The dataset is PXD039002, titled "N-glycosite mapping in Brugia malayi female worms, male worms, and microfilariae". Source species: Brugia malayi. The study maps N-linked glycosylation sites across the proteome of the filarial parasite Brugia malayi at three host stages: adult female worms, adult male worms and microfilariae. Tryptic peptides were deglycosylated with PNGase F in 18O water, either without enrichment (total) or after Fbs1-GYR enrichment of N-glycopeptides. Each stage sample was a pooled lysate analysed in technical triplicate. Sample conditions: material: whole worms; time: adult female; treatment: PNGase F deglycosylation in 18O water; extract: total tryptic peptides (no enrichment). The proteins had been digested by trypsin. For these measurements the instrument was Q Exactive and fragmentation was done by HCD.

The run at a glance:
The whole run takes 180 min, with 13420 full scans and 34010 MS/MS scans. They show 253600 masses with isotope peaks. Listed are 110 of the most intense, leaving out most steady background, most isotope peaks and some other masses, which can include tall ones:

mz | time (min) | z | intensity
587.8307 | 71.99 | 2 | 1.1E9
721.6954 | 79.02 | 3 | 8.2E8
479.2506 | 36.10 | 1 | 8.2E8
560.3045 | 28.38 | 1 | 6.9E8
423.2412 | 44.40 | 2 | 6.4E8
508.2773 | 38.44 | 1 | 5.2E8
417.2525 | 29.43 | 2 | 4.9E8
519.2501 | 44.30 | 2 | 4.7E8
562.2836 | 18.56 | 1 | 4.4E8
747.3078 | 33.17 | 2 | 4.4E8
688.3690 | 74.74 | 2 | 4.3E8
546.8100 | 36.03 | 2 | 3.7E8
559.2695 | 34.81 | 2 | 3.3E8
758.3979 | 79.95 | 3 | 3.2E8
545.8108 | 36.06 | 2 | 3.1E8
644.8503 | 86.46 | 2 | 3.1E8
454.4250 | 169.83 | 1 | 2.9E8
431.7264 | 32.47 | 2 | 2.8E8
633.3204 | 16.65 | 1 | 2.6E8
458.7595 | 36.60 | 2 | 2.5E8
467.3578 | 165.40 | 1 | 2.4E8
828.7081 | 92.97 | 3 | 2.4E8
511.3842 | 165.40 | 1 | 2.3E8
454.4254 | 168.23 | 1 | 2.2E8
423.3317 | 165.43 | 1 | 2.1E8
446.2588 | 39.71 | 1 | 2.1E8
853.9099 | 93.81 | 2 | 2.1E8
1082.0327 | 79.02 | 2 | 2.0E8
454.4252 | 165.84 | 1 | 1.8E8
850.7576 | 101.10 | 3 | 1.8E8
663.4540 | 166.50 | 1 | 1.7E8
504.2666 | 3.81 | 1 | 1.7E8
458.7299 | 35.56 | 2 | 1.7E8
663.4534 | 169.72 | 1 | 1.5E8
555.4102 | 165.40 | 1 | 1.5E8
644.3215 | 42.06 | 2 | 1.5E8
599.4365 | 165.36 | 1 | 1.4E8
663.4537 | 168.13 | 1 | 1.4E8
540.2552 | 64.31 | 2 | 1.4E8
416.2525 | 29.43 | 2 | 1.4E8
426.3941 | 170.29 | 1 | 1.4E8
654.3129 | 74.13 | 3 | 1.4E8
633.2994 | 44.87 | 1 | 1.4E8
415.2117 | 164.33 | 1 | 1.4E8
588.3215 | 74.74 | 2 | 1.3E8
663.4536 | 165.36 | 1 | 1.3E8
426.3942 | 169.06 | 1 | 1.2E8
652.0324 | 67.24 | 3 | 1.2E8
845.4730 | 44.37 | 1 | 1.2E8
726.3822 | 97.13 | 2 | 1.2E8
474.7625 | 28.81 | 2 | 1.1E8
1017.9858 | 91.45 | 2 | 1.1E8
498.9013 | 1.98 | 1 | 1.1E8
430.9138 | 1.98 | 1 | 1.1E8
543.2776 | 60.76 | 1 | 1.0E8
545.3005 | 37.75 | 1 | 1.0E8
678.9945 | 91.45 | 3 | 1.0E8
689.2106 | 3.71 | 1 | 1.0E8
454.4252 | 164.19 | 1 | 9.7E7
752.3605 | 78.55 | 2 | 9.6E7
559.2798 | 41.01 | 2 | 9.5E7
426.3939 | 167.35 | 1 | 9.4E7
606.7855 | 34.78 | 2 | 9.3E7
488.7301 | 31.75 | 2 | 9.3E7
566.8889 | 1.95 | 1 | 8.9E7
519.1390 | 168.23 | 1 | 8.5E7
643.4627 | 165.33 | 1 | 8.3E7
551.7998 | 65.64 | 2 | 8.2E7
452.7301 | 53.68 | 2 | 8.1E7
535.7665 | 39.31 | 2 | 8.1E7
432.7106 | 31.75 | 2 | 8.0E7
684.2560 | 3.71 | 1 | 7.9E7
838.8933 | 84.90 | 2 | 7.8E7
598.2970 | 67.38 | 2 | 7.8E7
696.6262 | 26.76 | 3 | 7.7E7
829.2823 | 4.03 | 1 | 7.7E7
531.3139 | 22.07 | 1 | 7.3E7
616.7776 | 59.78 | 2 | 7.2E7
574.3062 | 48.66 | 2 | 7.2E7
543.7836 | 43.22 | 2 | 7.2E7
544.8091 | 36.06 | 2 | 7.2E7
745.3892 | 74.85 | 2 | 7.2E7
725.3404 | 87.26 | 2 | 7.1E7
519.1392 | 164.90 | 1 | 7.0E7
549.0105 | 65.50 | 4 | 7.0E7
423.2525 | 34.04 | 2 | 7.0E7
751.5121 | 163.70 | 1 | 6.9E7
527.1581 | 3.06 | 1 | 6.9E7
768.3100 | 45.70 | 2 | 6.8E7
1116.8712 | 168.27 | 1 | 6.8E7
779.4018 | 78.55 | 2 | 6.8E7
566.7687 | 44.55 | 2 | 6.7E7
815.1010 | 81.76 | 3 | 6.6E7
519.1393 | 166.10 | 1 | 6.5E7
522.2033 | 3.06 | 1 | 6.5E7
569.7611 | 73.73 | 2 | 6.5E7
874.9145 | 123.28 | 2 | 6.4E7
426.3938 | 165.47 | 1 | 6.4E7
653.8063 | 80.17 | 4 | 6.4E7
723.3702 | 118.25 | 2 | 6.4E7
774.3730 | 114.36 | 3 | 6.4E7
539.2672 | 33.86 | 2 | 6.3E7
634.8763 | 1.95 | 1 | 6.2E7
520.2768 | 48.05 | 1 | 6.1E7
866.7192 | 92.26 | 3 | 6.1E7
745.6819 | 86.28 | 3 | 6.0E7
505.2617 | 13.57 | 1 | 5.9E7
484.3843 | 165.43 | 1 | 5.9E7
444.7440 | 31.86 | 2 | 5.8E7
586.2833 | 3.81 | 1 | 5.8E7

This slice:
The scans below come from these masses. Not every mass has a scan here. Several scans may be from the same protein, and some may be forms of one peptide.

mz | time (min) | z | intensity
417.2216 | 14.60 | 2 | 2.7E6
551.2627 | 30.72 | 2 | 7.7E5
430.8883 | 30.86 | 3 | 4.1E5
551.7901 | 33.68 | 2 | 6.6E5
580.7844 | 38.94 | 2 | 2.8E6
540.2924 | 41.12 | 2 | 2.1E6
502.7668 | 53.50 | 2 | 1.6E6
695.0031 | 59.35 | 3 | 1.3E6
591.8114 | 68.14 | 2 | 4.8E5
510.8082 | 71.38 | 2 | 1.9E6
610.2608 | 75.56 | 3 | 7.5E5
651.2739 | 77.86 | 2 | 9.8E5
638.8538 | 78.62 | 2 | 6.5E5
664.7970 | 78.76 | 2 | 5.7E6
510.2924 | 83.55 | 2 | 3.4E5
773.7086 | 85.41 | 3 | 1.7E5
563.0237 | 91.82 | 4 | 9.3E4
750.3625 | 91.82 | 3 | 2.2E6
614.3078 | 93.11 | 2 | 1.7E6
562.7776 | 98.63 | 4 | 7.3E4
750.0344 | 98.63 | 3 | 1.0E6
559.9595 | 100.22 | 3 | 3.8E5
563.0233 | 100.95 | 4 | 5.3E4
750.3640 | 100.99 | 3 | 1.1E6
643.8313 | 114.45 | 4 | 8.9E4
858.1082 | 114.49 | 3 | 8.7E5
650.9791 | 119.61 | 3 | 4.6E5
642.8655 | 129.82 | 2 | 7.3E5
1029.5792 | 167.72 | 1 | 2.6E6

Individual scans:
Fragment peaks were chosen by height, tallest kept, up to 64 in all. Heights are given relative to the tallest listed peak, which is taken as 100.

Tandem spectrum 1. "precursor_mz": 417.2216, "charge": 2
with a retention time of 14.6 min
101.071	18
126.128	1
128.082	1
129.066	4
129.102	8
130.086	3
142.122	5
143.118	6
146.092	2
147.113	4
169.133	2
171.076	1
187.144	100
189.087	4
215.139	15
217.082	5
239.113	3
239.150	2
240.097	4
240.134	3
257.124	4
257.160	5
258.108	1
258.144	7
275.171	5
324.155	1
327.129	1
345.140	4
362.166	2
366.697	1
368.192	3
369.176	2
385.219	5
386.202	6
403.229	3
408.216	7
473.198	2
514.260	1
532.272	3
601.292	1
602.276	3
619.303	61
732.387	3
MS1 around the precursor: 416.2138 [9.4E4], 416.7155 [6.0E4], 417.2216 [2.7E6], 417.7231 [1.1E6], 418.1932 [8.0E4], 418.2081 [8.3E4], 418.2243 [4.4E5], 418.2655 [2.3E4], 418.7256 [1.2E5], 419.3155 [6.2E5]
Peptide matches:
#1 TLSEQQK - 99%
From: Bm10443 (Bm10443, A0A0J9XY58)
Assignments:
101.071  imm(Q)
129.102  y1-H2O
130.086  y1-NH3
147.113  y1
187.144  a2
189.087  int. SE-CO
215.139  b2
217.082  int. SE
240.097  int. EQ-H2O
257.124  int. QQ
257.160  y2-H2O
258.108  int. EQ
258.144  y2-NH3
275.171  y2
327.129  int. SEQ-H2O
345.140  int. SEQ
366.697  y6(2+)
385.219  y3-H2O
386.202  y3-NH3
403.229  y3
408.216  precursor-H2O(2+)
473.198  int. SEQQ
514.260  y4-H2O
532.272  y4
601.292  y5-H2O
602.276  y5-NH3
619.303  y5
732.387  y6

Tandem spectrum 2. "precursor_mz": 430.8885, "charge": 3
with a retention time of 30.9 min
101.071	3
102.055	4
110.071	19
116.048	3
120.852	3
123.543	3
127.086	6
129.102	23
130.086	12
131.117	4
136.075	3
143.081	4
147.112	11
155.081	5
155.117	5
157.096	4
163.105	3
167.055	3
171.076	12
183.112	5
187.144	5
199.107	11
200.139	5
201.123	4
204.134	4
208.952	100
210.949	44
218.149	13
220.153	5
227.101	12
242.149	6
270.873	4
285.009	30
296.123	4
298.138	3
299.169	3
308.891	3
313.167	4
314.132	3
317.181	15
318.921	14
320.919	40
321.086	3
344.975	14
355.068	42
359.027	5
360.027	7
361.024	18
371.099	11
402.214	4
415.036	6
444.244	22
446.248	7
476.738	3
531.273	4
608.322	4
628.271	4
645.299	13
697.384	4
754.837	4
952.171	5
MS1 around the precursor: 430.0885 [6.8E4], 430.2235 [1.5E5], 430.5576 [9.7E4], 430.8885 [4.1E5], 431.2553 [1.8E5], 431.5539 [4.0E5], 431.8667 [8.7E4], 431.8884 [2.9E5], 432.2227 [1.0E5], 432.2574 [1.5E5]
Peptide matches:
#1 KAMAENLSPEAK picked at isotope +2 - 85%
From: Bm10443 (Bm10443, A0A0J9XY58)
Assignments:
102.055  imm(E)
129.102  y1-H2O
130.086  y1-NH3
147.112  y1
183.112  b2-NH3
200.139  b2
201.123  y2-NH3
218.149  y2
313.167  b3-H2O
402.214  b4
444.244  y4
531.273  y5
628.271  b6-NH3
645.299  b6

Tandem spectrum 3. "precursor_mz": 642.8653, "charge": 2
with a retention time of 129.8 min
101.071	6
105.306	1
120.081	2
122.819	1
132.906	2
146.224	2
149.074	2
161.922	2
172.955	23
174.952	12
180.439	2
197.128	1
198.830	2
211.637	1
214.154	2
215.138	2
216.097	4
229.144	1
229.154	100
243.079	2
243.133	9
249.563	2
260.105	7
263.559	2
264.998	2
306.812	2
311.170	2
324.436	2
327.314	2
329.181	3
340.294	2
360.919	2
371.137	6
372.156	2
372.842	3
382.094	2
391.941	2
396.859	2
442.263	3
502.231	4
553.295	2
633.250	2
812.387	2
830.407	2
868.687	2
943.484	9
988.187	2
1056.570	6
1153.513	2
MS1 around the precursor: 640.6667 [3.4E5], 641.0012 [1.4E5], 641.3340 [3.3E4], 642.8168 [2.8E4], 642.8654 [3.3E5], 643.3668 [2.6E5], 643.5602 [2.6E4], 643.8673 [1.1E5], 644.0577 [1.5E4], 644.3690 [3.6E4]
Peptide matches:
#1 IEMQLSQLIPL - 99%
From: Cytidine deaminase (bm-cdd-1, A0A1S0QI98)
Assignments:
101.071  imm(Q)
215.138  a2
216.097  int. SQ
229.154  y2
243.133  b2
260.105  int. MQ
311.170  int. QLS-H2O
329.181  int. QLS
442.263  int. LSQL
502.231  b4
812.387  b7-H2O
830.407  b7
943.484  b8
1056.570  b9

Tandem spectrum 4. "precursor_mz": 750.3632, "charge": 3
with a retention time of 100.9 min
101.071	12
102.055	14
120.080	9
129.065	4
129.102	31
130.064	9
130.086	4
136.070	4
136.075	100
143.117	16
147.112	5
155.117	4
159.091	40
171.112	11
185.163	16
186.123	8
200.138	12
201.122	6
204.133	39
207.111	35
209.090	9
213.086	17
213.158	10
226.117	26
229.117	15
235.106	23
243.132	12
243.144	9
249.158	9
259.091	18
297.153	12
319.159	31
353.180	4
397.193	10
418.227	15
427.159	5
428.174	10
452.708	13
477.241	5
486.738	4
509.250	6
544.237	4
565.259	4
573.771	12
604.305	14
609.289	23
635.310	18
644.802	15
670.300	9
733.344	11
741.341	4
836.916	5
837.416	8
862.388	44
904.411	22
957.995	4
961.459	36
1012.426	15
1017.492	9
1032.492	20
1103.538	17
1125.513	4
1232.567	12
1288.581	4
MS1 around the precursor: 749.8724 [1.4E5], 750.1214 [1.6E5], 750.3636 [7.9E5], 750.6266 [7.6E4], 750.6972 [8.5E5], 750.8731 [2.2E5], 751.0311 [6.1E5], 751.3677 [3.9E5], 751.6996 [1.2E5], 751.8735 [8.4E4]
Peptide matches:
#1 YANKPDSQLEAAVEEWVN[+0.9840]GK - 99%
From: Bm10443 (Bm10443, A0A0J9XY58)
Assignments:
101.071  imm(Q)
102.055  imm(E)
129.102  y1-H2O
130.086  y1-NH3
136.075  imm(Y)
143.117  int. AV-CO
147.112  y1
159.091  imm(W)
171.112  int. AV
186.123  y2-H2O
201.122  int. VE-CO
204.133  y2
207.111  a2
213.086  int. PD
229.117  int. VE
235.106  b2
243.132  int. LE
243.144  int. NK
259.091  int. EE
319.159  y3
418.227  y4
428.174  int. PDSQ
452.708  b8(2+)
477.241  b4
509.250  b9(2+)
544.237  int. VEEW
565.259  b10-NH3(2+)
573.771  b10(2+)
604.305  y5
609.289  b11(2+)
644.802  b12(2+)
670.300  int. PDSQLE
733.344  y6
862.388  y7
904.411  b8
961.459  y8
1017.492  b9
1032.492  y9
1103.538  y10
1232.567  y11

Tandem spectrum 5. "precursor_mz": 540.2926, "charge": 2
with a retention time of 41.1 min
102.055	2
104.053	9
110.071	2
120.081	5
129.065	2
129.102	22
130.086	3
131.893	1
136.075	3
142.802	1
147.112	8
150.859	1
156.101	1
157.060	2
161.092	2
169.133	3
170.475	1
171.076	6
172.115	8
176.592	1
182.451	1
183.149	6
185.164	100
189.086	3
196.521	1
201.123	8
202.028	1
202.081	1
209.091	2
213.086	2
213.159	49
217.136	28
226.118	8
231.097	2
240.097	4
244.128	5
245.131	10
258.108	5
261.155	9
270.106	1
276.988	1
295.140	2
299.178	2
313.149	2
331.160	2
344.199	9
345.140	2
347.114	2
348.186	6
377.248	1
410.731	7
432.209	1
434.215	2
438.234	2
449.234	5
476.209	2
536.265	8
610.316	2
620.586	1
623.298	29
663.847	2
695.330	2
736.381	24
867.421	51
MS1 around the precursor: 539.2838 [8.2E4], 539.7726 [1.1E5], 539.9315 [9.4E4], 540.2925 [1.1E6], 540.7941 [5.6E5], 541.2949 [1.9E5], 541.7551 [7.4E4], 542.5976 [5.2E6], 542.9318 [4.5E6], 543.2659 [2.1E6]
Peptide matches:
#1 VIMISSTSNK - 99%
From: Cytidine deaminase (bm-cdd-1, A0A1S0QI98)
Assignments:
104.053  imm(M)
129.102  y1-H2O
130.086  y1-NH3
147.112  y1
161.092  int. ST-CO
171.076  int. ST-H2O
185.164  a2
189.086  int. ST
201.123  int. IS
202.081  int. SN
213.159  b2
217.136  int. IM-CO
244.128  y2-NH3
245.131  int. IM
261.155  y2
331.160  y3-NH3
344.199  b3
348.186  y3
432.209  y4-NH3
434.215  y8(2+)
449.234  y4
536.265  y5
623.298  y6
736.381  y7
867.421  y8

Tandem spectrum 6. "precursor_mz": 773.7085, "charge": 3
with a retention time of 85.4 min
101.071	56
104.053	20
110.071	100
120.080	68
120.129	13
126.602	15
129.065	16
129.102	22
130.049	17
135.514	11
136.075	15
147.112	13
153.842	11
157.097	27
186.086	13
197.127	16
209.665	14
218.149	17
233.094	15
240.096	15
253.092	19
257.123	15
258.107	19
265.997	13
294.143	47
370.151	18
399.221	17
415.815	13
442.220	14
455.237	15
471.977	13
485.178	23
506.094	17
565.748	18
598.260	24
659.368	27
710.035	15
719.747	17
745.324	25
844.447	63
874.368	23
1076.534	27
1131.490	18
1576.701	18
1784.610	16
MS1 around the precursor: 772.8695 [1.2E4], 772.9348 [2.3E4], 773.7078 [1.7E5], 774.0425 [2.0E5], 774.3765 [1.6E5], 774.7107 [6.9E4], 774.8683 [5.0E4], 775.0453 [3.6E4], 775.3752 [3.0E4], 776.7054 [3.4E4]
Peptide matches:
#1 TMHDLFEQQITMGQLQEAAK - 99%
From: BMA-CSN-1, isoform b (bma-csn-1, A0A0J9XYU0)
Assignments:
101.071  imm(Q)
104.053  imm(M)
110.071  imm(H)
120.080  imm(F)
129.102  y1-H2O
147.112  y1
186.086  int. GQ
218.149  y2
233.094  b2
240.096  int. EQ-H2O
253.092  int. HD
257.123  int. QQ
258.107  int. EQ
370.151  b3
485.178  b4
565.748  b9(2+)
598.260  b5
659.368  y6
745.324  b6
844.447  y8
874.368  b7
1076.534  y10

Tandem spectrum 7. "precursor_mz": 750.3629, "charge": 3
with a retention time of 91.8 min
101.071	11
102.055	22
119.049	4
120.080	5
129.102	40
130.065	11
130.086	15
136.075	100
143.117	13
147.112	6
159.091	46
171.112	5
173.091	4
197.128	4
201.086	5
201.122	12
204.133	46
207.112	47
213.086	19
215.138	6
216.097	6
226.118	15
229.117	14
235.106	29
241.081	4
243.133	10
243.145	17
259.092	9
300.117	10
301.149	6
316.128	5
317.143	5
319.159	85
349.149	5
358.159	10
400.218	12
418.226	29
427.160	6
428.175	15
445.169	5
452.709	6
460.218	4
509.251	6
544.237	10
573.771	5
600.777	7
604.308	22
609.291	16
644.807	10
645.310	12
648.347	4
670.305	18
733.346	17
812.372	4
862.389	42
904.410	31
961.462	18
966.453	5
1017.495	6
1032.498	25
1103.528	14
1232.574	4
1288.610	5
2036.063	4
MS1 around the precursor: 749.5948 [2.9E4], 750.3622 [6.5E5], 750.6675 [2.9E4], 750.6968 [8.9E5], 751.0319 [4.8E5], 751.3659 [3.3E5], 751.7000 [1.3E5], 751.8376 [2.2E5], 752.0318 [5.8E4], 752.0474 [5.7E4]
Same precursor as scan 4, but 9 min earlier. The peaks in common include that scan's y4, y5, y6, y7, y8, y9, y10 and y11.
Peptide matches:
#1 YANKPDSQLEAAVEEWVN[+0.9840]GK - 99%
From: Bm10443 (Bm10443, A0A0J9XY58)
Assignments:
101.071  imm(Q)
102.055  imm(E)
129.102  y1-H2O
130.086  y1-NH3
136.075  imm(Y)
143.117  int. AV-CO
147.112  y1
159.091  imm(W)
171.112  int. AV
173.091  int. EA-CO
201.086  int. EA
201.122  int. VE-CO
204.133  y2
207.112  a2
213.086  int. PD
215.138  int. LE-CO
216.097  int. SQ
229.117  int. VE
235.106  b2
241.081  int. EE-H2O
243.133  int. LE
243.145  int. NK
259.092  int. EE
300.117  int. PDS
301.149  y3-H2O
316.128  int. EW
319.159  y3
349.149  b3
358.159  int. VEE
400.218  y4-H2O
418.226  y4
427.160  int. EEW-H2O
428.175  int. PDSQ
445.169  int. EEW
452.709  b8(2+)
460.218  b4-NH3
509.251  b9(2+)
544.237  int. VEEW
573.771  b10(2+)
600.777  b11-NH3(2+)
604.308  y5
609.291  b11(2+)
644.807  b12(2+)
645.310  b12(2+) isotope
670.305  int. PDSQLE
733.346  y6
862.389  y7
904.410  b8
961.462  y8
1017.495  b9
1032.498  y9
1103.528  y10
1232.574  y11
1288.610  b12

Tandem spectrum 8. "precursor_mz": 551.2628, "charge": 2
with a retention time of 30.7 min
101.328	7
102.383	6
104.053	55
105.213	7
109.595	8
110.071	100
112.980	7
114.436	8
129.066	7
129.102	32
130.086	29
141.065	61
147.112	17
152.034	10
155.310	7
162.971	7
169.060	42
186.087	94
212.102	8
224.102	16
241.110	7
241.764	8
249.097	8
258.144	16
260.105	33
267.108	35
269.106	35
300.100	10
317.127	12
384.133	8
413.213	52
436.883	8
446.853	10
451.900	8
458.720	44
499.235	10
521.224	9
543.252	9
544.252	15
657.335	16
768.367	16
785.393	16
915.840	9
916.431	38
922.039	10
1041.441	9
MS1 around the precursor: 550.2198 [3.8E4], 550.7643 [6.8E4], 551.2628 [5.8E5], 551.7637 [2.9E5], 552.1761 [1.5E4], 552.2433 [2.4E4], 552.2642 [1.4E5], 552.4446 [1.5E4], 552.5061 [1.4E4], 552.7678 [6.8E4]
Peptide matches:
#1 ANMQLMHEK - 99%
From: Bm10443 (Bm10443, A0A0J9XY58)
Assignments:
104.053  imm(M)
110.071  imm(H)
129.102  y1-H2O
130.086  y1-NH3
147.112  y1
169.060  b2-NH3
186.087  b2
241.110  int. MH-CO
249.097  int. HE-H2O
258.144  y2-H2O
260.105  int. MQ
267.108  int. HE
269.106  int. MH
300.100  b3-NH3
317.127  b3
413.213  y3
458.720  y7(2+)
544.252  y4
657.335  y5
768.367  y6-NH3
785.393  y6
916.431  y7

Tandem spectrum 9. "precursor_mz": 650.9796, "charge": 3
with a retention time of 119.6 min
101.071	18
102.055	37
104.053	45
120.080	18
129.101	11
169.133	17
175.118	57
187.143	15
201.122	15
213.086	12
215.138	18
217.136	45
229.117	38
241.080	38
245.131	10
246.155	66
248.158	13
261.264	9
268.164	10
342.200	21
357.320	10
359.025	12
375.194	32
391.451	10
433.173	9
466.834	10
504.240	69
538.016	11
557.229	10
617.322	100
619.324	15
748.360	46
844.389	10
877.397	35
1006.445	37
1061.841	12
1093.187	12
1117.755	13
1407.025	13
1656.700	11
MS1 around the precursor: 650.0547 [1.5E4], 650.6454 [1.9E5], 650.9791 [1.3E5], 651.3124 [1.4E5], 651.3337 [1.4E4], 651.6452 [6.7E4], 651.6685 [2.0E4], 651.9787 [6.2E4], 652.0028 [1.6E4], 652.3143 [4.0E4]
Peptide matches:
#1 LDLMETLQEEMIEEAR picked at isotope +1 - 99%
From: Bm10156 (Bm10156, A0A0K0IM88)
Assignments:
101.071  imm(Q)
102.055  imm(E)
104.053  imm(M)
175.118  y1
187.143  int. TL-CO
201.122  a2
215.138  int. TL
217.136  int. LM-CO
229.117  b2
245.131  int. LM
246.155  y2
342.200  b3
375.194  y3
504.240  y4
617.322  y5
748.360  y6
877.397  y7
1006.445  y8

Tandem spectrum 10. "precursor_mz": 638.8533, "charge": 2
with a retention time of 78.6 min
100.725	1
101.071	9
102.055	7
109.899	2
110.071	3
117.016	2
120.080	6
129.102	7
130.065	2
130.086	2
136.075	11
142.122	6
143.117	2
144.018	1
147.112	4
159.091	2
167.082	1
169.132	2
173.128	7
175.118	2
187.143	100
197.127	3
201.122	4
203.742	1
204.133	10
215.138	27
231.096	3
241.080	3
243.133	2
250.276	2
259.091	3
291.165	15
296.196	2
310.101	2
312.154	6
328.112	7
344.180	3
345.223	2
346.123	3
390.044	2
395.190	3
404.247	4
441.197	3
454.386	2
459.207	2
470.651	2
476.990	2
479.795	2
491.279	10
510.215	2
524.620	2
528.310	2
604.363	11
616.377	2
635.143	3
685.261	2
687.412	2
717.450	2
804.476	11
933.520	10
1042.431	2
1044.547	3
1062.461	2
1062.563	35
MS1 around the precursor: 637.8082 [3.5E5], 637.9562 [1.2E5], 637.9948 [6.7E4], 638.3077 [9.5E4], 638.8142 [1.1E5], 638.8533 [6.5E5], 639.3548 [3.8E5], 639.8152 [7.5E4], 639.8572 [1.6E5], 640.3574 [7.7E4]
Peptide matches:
#1 TIEESIISLSGK - 99%
From: Bm8901 (bma-pnn-1, A0A0J9Y9J7)
Assignments:
102.055  imm(E)
129.102  y1-H2O
130.086  y1-NH3
147.112  y1
173.128  int. SI-CO
187.143  a2
197.127  b2-H2O
201.122  int. SI
204.133  y2
215.138  b2
231.096  int. EE-CO
241.080  int. EE-H2O
243.133  int. IE
259.091  int. EE
291.165  y3
328.112  int. EES-H2O
344.180  b3
346.123  int. EES
404.247  y4
459.207  int. IEES
491.279  y5
604.363  y6
717.450  y7
804.476  y8
933.520  y9
1044.547  y10-H2O
1062.563  y10

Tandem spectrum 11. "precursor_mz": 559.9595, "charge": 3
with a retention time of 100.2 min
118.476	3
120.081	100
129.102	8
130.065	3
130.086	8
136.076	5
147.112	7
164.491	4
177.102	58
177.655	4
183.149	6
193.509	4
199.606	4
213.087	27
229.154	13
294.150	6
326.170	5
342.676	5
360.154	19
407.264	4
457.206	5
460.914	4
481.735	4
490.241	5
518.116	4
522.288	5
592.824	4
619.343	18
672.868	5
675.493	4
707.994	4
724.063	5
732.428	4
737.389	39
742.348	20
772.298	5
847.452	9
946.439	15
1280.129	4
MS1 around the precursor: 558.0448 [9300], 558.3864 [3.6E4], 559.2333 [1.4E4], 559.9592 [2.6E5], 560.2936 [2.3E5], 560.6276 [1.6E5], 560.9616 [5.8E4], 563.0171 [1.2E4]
Peptide matches:
#1 GFERPPFDLPDFIK - 99%
From: Bm6165 (bma-sftb-2, A0A0J9XZD8)
Assignments:
120.081  imm(F)
129.102  y1-H2O
130.086  y1-NH3
147.112  y1
177.102  a2
213.087  int. PD
294.150  b5(2+)
326.170  int. DLP
342.676  b6(2+)
360.154  int. PFD
407.264  y3
457.206  int. PPFD
490.241  b4
522.288  y4
619.343  y5
672.868  y11(2+)
732.428  y6
737.389  y12(2+)
847.452  y7
946.439  b8

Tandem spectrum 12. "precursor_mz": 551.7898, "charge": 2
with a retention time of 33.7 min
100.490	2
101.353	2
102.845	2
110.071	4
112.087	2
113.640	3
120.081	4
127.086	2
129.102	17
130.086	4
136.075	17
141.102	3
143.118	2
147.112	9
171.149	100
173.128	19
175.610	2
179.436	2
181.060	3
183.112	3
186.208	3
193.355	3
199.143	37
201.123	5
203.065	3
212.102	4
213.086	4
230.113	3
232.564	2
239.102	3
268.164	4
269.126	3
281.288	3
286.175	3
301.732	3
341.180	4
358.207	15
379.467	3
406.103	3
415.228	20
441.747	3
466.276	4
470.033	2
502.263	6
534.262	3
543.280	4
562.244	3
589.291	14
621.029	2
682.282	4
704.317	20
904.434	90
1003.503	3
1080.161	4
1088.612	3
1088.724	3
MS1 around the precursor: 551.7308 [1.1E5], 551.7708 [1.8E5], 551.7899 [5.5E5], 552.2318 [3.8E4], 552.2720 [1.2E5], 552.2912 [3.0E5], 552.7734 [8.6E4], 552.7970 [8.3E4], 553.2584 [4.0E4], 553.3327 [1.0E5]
Peptide matches:
#1 VVSLDSSGPNK - 99%
From: Bm8901 (bma-pnn-1, A0A0J9Y9J7)
Assignments:
129.102  y1-H2O
130.086  y1-NH3
147.112  y1
171.149  a2
173.128  int. SL-CO
183.112  int. SL-H2O
199.143  b2
201.123  int. SL
203.065  int. DS
212.102  int. PN
268.164  b3-H2O
269.126  int. GPN
286.175  b3
341.180  y3-NH3
358.207  y3
415.228  y4
502.263  y5
543.280  precursor-NH3(2+)
589.291  y6
704.317  y7
904.434  y9
1003.503  y10

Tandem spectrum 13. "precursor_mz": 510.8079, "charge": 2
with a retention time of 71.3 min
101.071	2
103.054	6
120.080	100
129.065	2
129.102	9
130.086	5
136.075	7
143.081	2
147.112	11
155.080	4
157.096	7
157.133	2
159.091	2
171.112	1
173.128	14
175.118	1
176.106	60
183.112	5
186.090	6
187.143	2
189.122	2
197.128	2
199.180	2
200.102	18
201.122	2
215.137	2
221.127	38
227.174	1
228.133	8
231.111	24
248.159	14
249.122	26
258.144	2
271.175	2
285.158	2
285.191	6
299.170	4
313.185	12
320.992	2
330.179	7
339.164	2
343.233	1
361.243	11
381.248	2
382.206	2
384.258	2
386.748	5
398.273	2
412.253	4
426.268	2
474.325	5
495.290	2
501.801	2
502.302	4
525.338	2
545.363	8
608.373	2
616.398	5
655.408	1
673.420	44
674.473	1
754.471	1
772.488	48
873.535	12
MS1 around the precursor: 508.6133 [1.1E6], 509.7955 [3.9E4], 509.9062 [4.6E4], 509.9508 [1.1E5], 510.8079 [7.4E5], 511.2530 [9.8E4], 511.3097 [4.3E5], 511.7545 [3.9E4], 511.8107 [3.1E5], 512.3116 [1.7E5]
Peptide matches:
#1 FTVGAALLTK - 99%
From: Cytidine deaminase (bm-cdd-1, A0A1S0QI98)
Assignments:
101.071  int. GA-CO
120.080  imm(F)
129.065  int. GA
129.102  y1-H2O
130.086  y1-NH3
143.081  int. AA
147.112  y1
157.096  int. VG
173.128  int. TV-CO
183.112  int. TV-H2O
187.143  int. LT-CO
197.128  int. LT-H2O
199.180  int. LL-CO
200.102  int. GAA
201.122  int. TV
215.137  int. LT
221.127  a2
227.174  int. LL
228.133  int. VGA
231.111  b2-H2O
248.159  y2
249.122  b2
258.144  int. TVG
299.170  int. VGAA
313.185  int. GAAL
330.179  b3-H2O
343.233  y3-H2O
361.243  y3
386.748  y8(2+)
474.325  y4
501.801  precursor-H2O(2+)
545.363  y5
616.398  y6
655.408  y7-H2O
673.420  y7
754.471  y8-H2O
772.488  y8
873.535  y9

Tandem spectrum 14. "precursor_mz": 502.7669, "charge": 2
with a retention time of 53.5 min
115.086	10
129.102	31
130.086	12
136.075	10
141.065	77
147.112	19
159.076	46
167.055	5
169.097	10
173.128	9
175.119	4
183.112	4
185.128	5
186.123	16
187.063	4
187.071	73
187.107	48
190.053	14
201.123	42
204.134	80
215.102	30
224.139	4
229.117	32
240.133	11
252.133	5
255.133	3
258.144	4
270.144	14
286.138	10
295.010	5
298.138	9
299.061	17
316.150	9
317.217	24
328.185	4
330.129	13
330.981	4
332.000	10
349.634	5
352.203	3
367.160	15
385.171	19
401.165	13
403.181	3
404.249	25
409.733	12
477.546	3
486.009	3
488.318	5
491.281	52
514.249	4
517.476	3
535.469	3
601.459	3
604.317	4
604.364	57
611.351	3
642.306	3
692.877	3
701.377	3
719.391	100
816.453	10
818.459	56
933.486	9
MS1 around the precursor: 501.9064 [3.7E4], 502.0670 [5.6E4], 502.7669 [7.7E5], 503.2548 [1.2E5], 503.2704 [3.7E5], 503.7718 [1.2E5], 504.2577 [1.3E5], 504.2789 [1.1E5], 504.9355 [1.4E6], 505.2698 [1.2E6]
Peptide matches:
#1 ADVDLSSIGK - 99%
From: Bm10443 (Bm10443, A0A0J9XY58)
Assignments:
129.102  y1-H2O
130.086  y1-NH3
147.112  y1
159.076  a2
173.128  int. LS-CO
183.112  int. LS-H2O
186.123  y2-H2O
187.071  b2
187.107  y2-NH3
201.123  int. LS
204.134  y2
215.102  int. DV
229.117  int. DL
258.144  a3
286.138  b3
298.138  int. DLS-H2O
316.150  int. DLS
317.217  y3
328.185  int. VDL
330.129  int. DVD
401.165  b4
403.181  int. DLSS
404.249  y4
409.733  y8(2+)
491.281  y5
514.249  b5
604.364  y6
701.377  y7-H2O
719.391  y7
818.459  y8
933.486  y9

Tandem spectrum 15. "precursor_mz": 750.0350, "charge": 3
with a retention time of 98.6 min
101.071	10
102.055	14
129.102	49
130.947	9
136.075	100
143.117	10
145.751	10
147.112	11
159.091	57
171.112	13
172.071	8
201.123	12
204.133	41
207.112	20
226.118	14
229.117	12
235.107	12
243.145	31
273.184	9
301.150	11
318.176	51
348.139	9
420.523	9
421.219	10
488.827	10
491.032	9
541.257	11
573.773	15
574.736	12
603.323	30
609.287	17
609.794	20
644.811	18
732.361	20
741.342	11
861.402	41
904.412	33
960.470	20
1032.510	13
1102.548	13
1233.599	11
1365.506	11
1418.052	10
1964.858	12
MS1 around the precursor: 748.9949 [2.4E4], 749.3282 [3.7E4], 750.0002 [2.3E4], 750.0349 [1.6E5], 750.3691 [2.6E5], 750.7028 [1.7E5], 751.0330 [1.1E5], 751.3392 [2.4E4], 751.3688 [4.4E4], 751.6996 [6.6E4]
Compared with scan 7, this peptide measures about 0.98 Da lighter. Recurring here: that scan's b2, b8, b10(2+), b11(2+), b12(2+), y1 and y2. Moved by the same mass: scan 7's y3 to 318.176, y5 to 603.323, y6 to 732.361, y7 to 861.402, y8 to 960.470.
Peptide matches:
#1 YANKPDSQLEAAVEEWVNGK - 99%
From: Bm10443 (Bm10443, A0A0J9XY58)
Assignments:
101.071  imm(Q)
102.055  imm(E)
129.102  y1-H2O
136.075  imm(Y)
143.117  int. AV-CO
147.112  y1
159.091  imm(W)
171.112  int. AV
172.071  int. NG
201.123  int. VE-CO
204.133  y2
207.112  a2
229.117  int. VE
235.107  b2
243.145  int. NK
301.150  y3-NH3
318.176  y3
541.257  int. PDSQL
573.773  b10(2+)
603.323  y5
609.287  b11(2+)
644.811  b12(2+)
732.361  y6
861.402  y7
904.412  b8
960.470  y8
1102.548  y10

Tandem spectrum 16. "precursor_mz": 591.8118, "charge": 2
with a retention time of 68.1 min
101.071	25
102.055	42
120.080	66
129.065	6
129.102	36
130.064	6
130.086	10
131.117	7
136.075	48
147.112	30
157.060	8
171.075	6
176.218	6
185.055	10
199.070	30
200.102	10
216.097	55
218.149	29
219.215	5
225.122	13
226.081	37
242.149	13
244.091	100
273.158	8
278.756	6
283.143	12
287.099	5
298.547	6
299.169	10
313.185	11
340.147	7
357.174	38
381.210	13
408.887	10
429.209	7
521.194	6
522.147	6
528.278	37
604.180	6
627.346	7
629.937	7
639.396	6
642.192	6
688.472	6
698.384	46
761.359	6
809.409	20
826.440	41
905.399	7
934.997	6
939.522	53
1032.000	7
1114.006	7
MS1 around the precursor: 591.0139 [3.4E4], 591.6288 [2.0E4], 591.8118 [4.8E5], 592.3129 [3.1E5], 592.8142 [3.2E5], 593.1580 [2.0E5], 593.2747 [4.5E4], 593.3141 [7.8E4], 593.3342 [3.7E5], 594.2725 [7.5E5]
Peptide matches:
#1 NELQAVFYAK - 99%
From: Bm10443 (Bm10443, A0A0J9XY58)
Assignments:
101.071  imm(Q)
102.055  imm(E)
120.080  imm(F)
129.102  y1-H2O
130.086  y1-NH3
136.075  imm(Y)
147.112  y1
200.102  int. QA
216.097  a2
218.149  y2
226.081  b2-H2O
242.149  int. LQ
244.091  b2
299.169  int. QAV
313.185  int. LQA
340.147  b3-NH3
357.174  b3
381.210  y3
528.278  y4
627.346  y5
698.384  y6
809.409  y7-NH3
826.440  y7
939.522  y8

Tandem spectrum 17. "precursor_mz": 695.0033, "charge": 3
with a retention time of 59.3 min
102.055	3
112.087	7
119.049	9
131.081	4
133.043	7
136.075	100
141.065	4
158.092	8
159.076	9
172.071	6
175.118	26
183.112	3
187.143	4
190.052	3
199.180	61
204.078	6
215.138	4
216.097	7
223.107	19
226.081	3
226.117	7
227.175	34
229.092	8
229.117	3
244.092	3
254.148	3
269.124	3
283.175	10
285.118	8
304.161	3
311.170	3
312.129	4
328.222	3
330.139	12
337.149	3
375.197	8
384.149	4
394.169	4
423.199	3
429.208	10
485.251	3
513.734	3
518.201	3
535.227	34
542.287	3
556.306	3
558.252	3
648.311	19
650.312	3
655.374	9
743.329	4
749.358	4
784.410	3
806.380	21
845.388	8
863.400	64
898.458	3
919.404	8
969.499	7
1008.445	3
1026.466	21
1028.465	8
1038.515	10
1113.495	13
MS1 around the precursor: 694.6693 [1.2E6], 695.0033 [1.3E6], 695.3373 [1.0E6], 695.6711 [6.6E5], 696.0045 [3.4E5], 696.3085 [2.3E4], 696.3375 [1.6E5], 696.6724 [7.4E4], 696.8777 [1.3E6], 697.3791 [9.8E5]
Peptide matches:
#1 IITGGNVENASYGGTIC[+57.0215]AER picked at isotope +1 - 99%
From: Cytidine deaminase (bm-cdd-1, A0A1S0QI98)
Assignments:
102.055  imm(E)
112.087  imm(R-NH3)
131.081  int. TG-CO
133.043  imm(C(cam))
136.075  imm(Y)
141.065  int. TG-H2O
158.092  y1-NH3
159.076  int. TG
172.071  int. GN
175.118  y1
187.143  int. IT-CO
199.180  a2
215.138  int. IT
216.097  int. TGG
226.081  int. EN-H2O
227.175  b2
229.092  int. GGN
229.117  int. VE
244.092  int. EN
304.161  y2
328.222  b3
330.139  int. TGGN
375.197  y3
423.199  y8-H2O(2+)
513.734  y9(2+)
518.201  y4-NH3
535.227  y4
556.306  b6
648.311  y5
655.374  b7
749.358  y6
784.410  b8
806.380  y7
845.388  y8-H2O
863.400  y8
898.458  b9
919.404  y18-H2O(2+)
969.499  b10
1008.445  y9-H2O
1026.466  y9
1038.515  b11-H2O
1113.495  y10

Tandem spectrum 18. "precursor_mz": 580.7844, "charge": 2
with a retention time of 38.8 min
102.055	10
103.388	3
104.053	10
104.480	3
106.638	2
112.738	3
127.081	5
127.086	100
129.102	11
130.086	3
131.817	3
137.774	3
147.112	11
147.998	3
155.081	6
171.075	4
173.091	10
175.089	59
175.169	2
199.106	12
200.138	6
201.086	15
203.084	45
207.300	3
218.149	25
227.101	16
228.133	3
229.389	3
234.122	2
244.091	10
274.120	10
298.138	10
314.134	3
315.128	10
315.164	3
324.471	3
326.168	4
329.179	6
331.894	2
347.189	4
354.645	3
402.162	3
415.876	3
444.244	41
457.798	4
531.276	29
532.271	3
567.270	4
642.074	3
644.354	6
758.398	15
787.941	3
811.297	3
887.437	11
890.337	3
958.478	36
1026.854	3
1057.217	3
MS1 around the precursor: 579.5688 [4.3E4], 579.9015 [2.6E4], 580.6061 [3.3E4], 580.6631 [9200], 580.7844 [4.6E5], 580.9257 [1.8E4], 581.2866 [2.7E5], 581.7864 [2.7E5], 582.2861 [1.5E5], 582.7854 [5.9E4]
Peptide matches:
#1 AMAENLSPEAK - 99%
From: Bm10443 (Bm10443, A0A0J9XY58)
Assignments:
102.055  imm(E)
104.053  imm(M)
129.102  y1-H2O
130.086  y1-NH3
147.112  y1
173.091  int. AE-CO
175.089  a2
199.106  int. PE-CO
200.138  y2-H2O
201.086  int. AE
203.084  b2
218.149  y2
227.101  int. PE
228.133  int. NL
244.091  int. EN
274.120  b3
298.138  int. PEA
314.134  int. SPE
315.128  int. AEN
315.164  int. NLS
329.179  y3-H2O
347.189  y3
444.244  y4
531.276  y5
644.354  y6
758.398  y7
887.437  y8
958.478  y9

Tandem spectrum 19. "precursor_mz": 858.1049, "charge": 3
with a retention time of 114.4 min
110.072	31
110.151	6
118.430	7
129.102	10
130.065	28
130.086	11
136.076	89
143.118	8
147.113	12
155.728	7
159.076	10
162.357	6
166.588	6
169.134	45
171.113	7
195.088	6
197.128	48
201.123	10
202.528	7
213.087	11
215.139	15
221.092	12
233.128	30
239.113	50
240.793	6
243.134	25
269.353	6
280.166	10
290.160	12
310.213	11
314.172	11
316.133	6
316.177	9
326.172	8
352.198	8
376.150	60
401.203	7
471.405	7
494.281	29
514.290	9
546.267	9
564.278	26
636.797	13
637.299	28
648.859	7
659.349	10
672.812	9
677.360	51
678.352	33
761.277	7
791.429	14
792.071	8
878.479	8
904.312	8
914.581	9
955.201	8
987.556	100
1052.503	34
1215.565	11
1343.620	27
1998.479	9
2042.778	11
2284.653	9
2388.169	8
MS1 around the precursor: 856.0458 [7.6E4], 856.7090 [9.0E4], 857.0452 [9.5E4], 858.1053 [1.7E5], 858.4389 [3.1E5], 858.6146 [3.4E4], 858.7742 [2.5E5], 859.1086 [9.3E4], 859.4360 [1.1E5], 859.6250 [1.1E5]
Peptide matches:
#1 HTLPDLPYDYGALEPVLSAEIMK - 99%
From: Superoxide dismutase (Bm13778, A0A0K0IYY8)
Assignments:
110.072  imm(H)
129.102  y1-H2O
130.086  y1-NH3
136.076  imm(Y)
147.113  y1
159.076  int. SA
169.134  int. PV-CO
197.128  int. PV
201.123  int. LS
213.087  int. PD
215.139  int. TL
221.092  int. YG
239.113  b2
243.134  int. LE
310.213  int. PVL
314.172  int. ALE
326.172  int. LPD
352.198  b3
376.150  int. PYD
401.203  int. LSAE
494.281  y9(2+)
546.267  b5-H2O
564.278  b5
636.797  b11(2+)
659.349  b6-H2O
677.360  b6
678.352  y6
791.429  y7
987.556  y9
1052.503  b9
1215.565  b10
1343.620  b12

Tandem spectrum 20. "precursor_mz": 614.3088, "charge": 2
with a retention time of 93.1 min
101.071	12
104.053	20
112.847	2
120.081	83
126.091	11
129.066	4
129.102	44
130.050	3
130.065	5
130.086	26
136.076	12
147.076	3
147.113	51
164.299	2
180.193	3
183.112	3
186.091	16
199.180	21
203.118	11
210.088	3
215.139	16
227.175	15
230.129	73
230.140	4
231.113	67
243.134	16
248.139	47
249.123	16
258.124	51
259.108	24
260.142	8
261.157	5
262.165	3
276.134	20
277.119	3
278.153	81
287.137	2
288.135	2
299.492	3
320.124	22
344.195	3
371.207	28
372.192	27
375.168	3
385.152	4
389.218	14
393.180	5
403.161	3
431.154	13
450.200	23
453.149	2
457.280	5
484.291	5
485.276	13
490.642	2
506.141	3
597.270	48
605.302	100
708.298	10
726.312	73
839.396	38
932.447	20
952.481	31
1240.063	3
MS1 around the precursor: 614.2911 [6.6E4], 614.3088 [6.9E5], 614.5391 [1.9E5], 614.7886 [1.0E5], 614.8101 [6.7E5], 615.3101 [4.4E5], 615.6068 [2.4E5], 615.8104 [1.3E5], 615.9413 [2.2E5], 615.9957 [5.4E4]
Peptide matches:
#1 QFLIEFGDMK - 99%
From: Cytidine deaminase (bm-cdd-1, A0A1S0QI98)
Assignments:
101.071  a1
104.053  imm(M)
120.081  imm(F)
129.102  y1-H2O
130.086  y1-NH3
147.113  y1
199.180  int. LI-CO
215.139  int. IE-CO
227.175  int. LI
243.134  int. IE
248.139  a2
249.123  int. EF-CO
258.124  b2-H2O
259.108  b2-NH3
260.142  y2-H2O
276.134  b2
277.119  int. EF
278.153  y2
320.124  int. FGD
371.207  b3-H2O
372.192  b3-NH3
375.168  y3-H2O
389.218  b3
393.180  y3
450.200  y4
484.291  b4-H2O
485.276  b4-NH3
597.270  y5
605.302  precursor-H2O(2+)
708.298  y6-H2O
726.312  y6
839.396  y7
932.447  b8-H2O
952.481  y8

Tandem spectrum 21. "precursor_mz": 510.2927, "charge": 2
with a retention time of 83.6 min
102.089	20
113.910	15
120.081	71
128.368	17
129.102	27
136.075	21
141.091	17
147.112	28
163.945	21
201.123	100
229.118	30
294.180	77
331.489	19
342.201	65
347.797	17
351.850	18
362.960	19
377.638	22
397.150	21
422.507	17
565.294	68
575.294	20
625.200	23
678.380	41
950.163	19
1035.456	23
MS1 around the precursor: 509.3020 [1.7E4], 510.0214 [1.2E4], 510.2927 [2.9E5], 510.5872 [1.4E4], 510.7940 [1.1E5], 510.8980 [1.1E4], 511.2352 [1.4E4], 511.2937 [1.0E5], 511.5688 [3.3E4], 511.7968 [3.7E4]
Peptide matches:
#1 LDILAAEFK - 99%
From: BMA-CSN-1, isoform b (bma-csn-1, A0A0J9XYU0)
Assignments:
120.081  imm(F)
129.102  y1-H2O
147.112  y1
201.123  a2
229.118  b2
294.180  y2
342.201  b3
565.294  y5
678.380  y6

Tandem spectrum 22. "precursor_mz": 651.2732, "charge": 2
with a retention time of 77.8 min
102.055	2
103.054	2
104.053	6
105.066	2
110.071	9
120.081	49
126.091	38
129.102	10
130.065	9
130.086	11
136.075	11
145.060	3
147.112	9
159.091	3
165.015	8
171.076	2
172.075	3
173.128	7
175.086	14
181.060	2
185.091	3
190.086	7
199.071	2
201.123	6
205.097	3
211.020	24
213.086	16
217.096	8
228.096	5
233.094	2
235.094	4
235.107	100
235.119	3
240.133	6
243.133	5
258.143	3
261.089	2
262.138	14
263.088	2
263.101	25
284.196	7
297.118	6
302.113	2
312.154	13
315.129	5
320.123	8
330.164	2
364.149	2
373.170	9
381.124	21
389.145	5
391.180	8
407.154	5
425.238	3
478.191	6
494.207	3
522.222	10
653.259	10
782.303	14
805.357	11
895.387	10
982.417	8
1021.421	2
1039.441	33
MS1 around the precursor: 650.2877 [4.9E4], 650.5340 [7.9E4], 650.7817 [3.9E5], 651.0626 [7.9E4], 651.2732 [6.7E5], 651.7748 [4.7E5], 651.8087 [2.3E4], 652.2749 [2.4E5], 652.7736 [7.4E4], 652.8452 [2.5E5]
Peptide matches:
#1 DFGSLEMMEDK - 99%
From: Superoxide dismutase (Bm13778, A0A0K0IYY8)
Assignments:
102.055  imm(E)
104.053  imm(M)
120.081  imm(F)
129.102  y1-H2O
130.086  y1-NH3
145.060  int. GS
147.112  y1
173.128  int. SL-CO
201.123  int. SL
205.097  int. FG
233.094  int. EM-CO
235.094  int. MM-CO
235.107  a2
240.133  int. GSL-H2O
243.133  int. LE
258.143  int. GSL
261.089  int. EM
262.138  y2
263.088  int. MM
263.101  b2
302.113  b3-H2O
312.154  int. SLE-H2O
320.123  b3
330.164  int. SLE
373.170  y3-H2O
389.145  b4-H2O
391.180  y3
407.154  b4
522.222  y4
653.259  y5
782.303  y6
895.387  y7
982.417  y8
1021.421  y9-H2O
1039.441  y9

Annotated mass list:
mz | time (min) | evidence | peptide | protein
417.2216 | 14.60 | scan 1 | TLSEQQK | Bm10443 (A0A0J9XY58)
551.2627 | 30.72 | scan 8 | ANMQLMHEK | Bm10443 (A0A0J9XY58)
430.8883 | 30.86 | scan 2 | KAMAENLSPEAK picked at isotope +2 | Bm10443 (A0A0J9XY58)
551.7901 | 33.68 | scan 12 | VVSLDSSGPNK | bma-pnn-1
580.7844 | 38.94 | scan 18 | AMAENLSPEAK | Bm10443 (A0A0J9XY58)
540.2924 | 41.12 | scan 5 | VIMISSTSNK | bm-cdd-1
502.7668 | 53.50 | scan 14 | ADVDLSSIGK | Bm10443 (A0A0J9XY58)
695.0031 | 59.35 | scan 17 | IITGGNVENASYGGTIC[+57.0215]AER picked at isotope +1 | bm-cdd-1
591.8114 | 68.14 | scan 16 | NELQAVFYAK | Bm10443 (A0A0J9XY58)
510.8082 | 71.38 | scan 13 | FTVGAALLTK | bm-cdd-1
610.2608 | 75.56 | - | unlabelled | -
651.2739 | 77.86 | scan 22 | DFGSLEMMEDK | Superoxide dismutase (A0A0K0IYY8)
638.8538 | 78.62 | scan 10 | TIEESIISLSGK | bma-pnn-1
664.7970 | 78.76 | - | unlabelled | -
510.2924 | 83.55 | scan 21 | LDILAAEFK | bma-csn-1
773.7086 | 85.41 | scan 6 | TMHDLFEQQITMGQLQEAAK | bma-csn-1
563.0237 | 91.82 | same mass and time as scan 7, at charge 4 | YANKPDSQLEAAVEEWVN[+0.9840]GK | Bm10443 (A0A0J9XY58)
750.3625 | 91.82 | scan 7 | YANKPDSQLEAAVEEWVN[+0.9840]GK | Bm10443 (A0A0J9XY58)
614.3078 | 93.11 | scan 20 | QFLIEFGDMK | bm-cdd-1
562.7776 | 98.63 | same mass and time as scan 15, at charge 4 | YANKPDSQLEAAVEEWVNGK | Bm10443 (A0A0J9XY58)
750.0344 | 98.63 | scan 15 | YANKPDSQLEAAVEEWVNGK | Bm10443 (A0A0J9XY58)
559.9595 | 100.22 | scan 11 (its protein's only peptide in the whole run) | GFERPPFDLPDFIK | bma-sftb-2 (rests on one peptide)
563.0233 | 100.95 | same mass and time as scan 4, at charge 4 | YANKPDSQLEAAVEEWVN[+0.9840]GK | Bm10443 (A0A0J9XY58)
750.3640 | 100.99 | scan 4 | YANKPDSQLEAAVEEWVN[+0.9840]GK | Bm10443 (A0A0J9XY58)
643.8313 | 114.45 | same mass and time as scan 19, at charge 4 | HTLPDLPYDYGALEPVLSAEIMK | Superoxide dismutase (A0A0K0IYY8)
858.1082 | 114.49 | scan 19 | HTLPDLPYDYGALEPVLSAEIMK | Superoxide dismutase (A0A0K0IYY8)
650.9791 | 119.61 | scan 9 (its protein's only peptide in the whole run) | LDLMETLQEEMIEEAR picked at isotope +1 | Bm10156 (A0A0K0IM88) (rests on one peptide)
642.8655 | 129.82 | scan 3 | IEMQLSQLIPL | bm-cdd-1
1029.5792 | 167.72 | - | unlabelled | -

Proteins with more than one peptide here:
- Scans 1, 2, 4, 7, 8, 14, 15, 16 and 18: 7 peptides of Bm10443 (Bm10443, A0A0J9XY58). These scans cover residues 51-70, 83-91, 97-108, 110-119, 122-128 and 145-154 of its 155 residues.
- Scans 3, 5, 13, 17 and 20: 5 peptides of Cytidine deaminase (bm-cdd-1, A0A1S0QI98). These scans cover residues 26-35, 39-58, 93-112 and 114-124 of its 133 residues.
- Scans 6 and 21: 2 peptides of BMA-CSN-1, isoform b (bma-csn-1, A0A0J9XYU0). These scans cover residues 173-181 and 195-214 of its 739 residues.
- Scans 10 and 12: 2 peptides of Bm8901 (bma-pnn-1, A0A0J9Y9J7). These scans cover residues 20-31 and 60-70 of its 400 residues.
- Scans 19 and 22: 2 peptides of Superoxide dismutase (Bm13778, A0A0K0IYY8). These scans cover residues 26-48 and 125-135 of its 223 residues.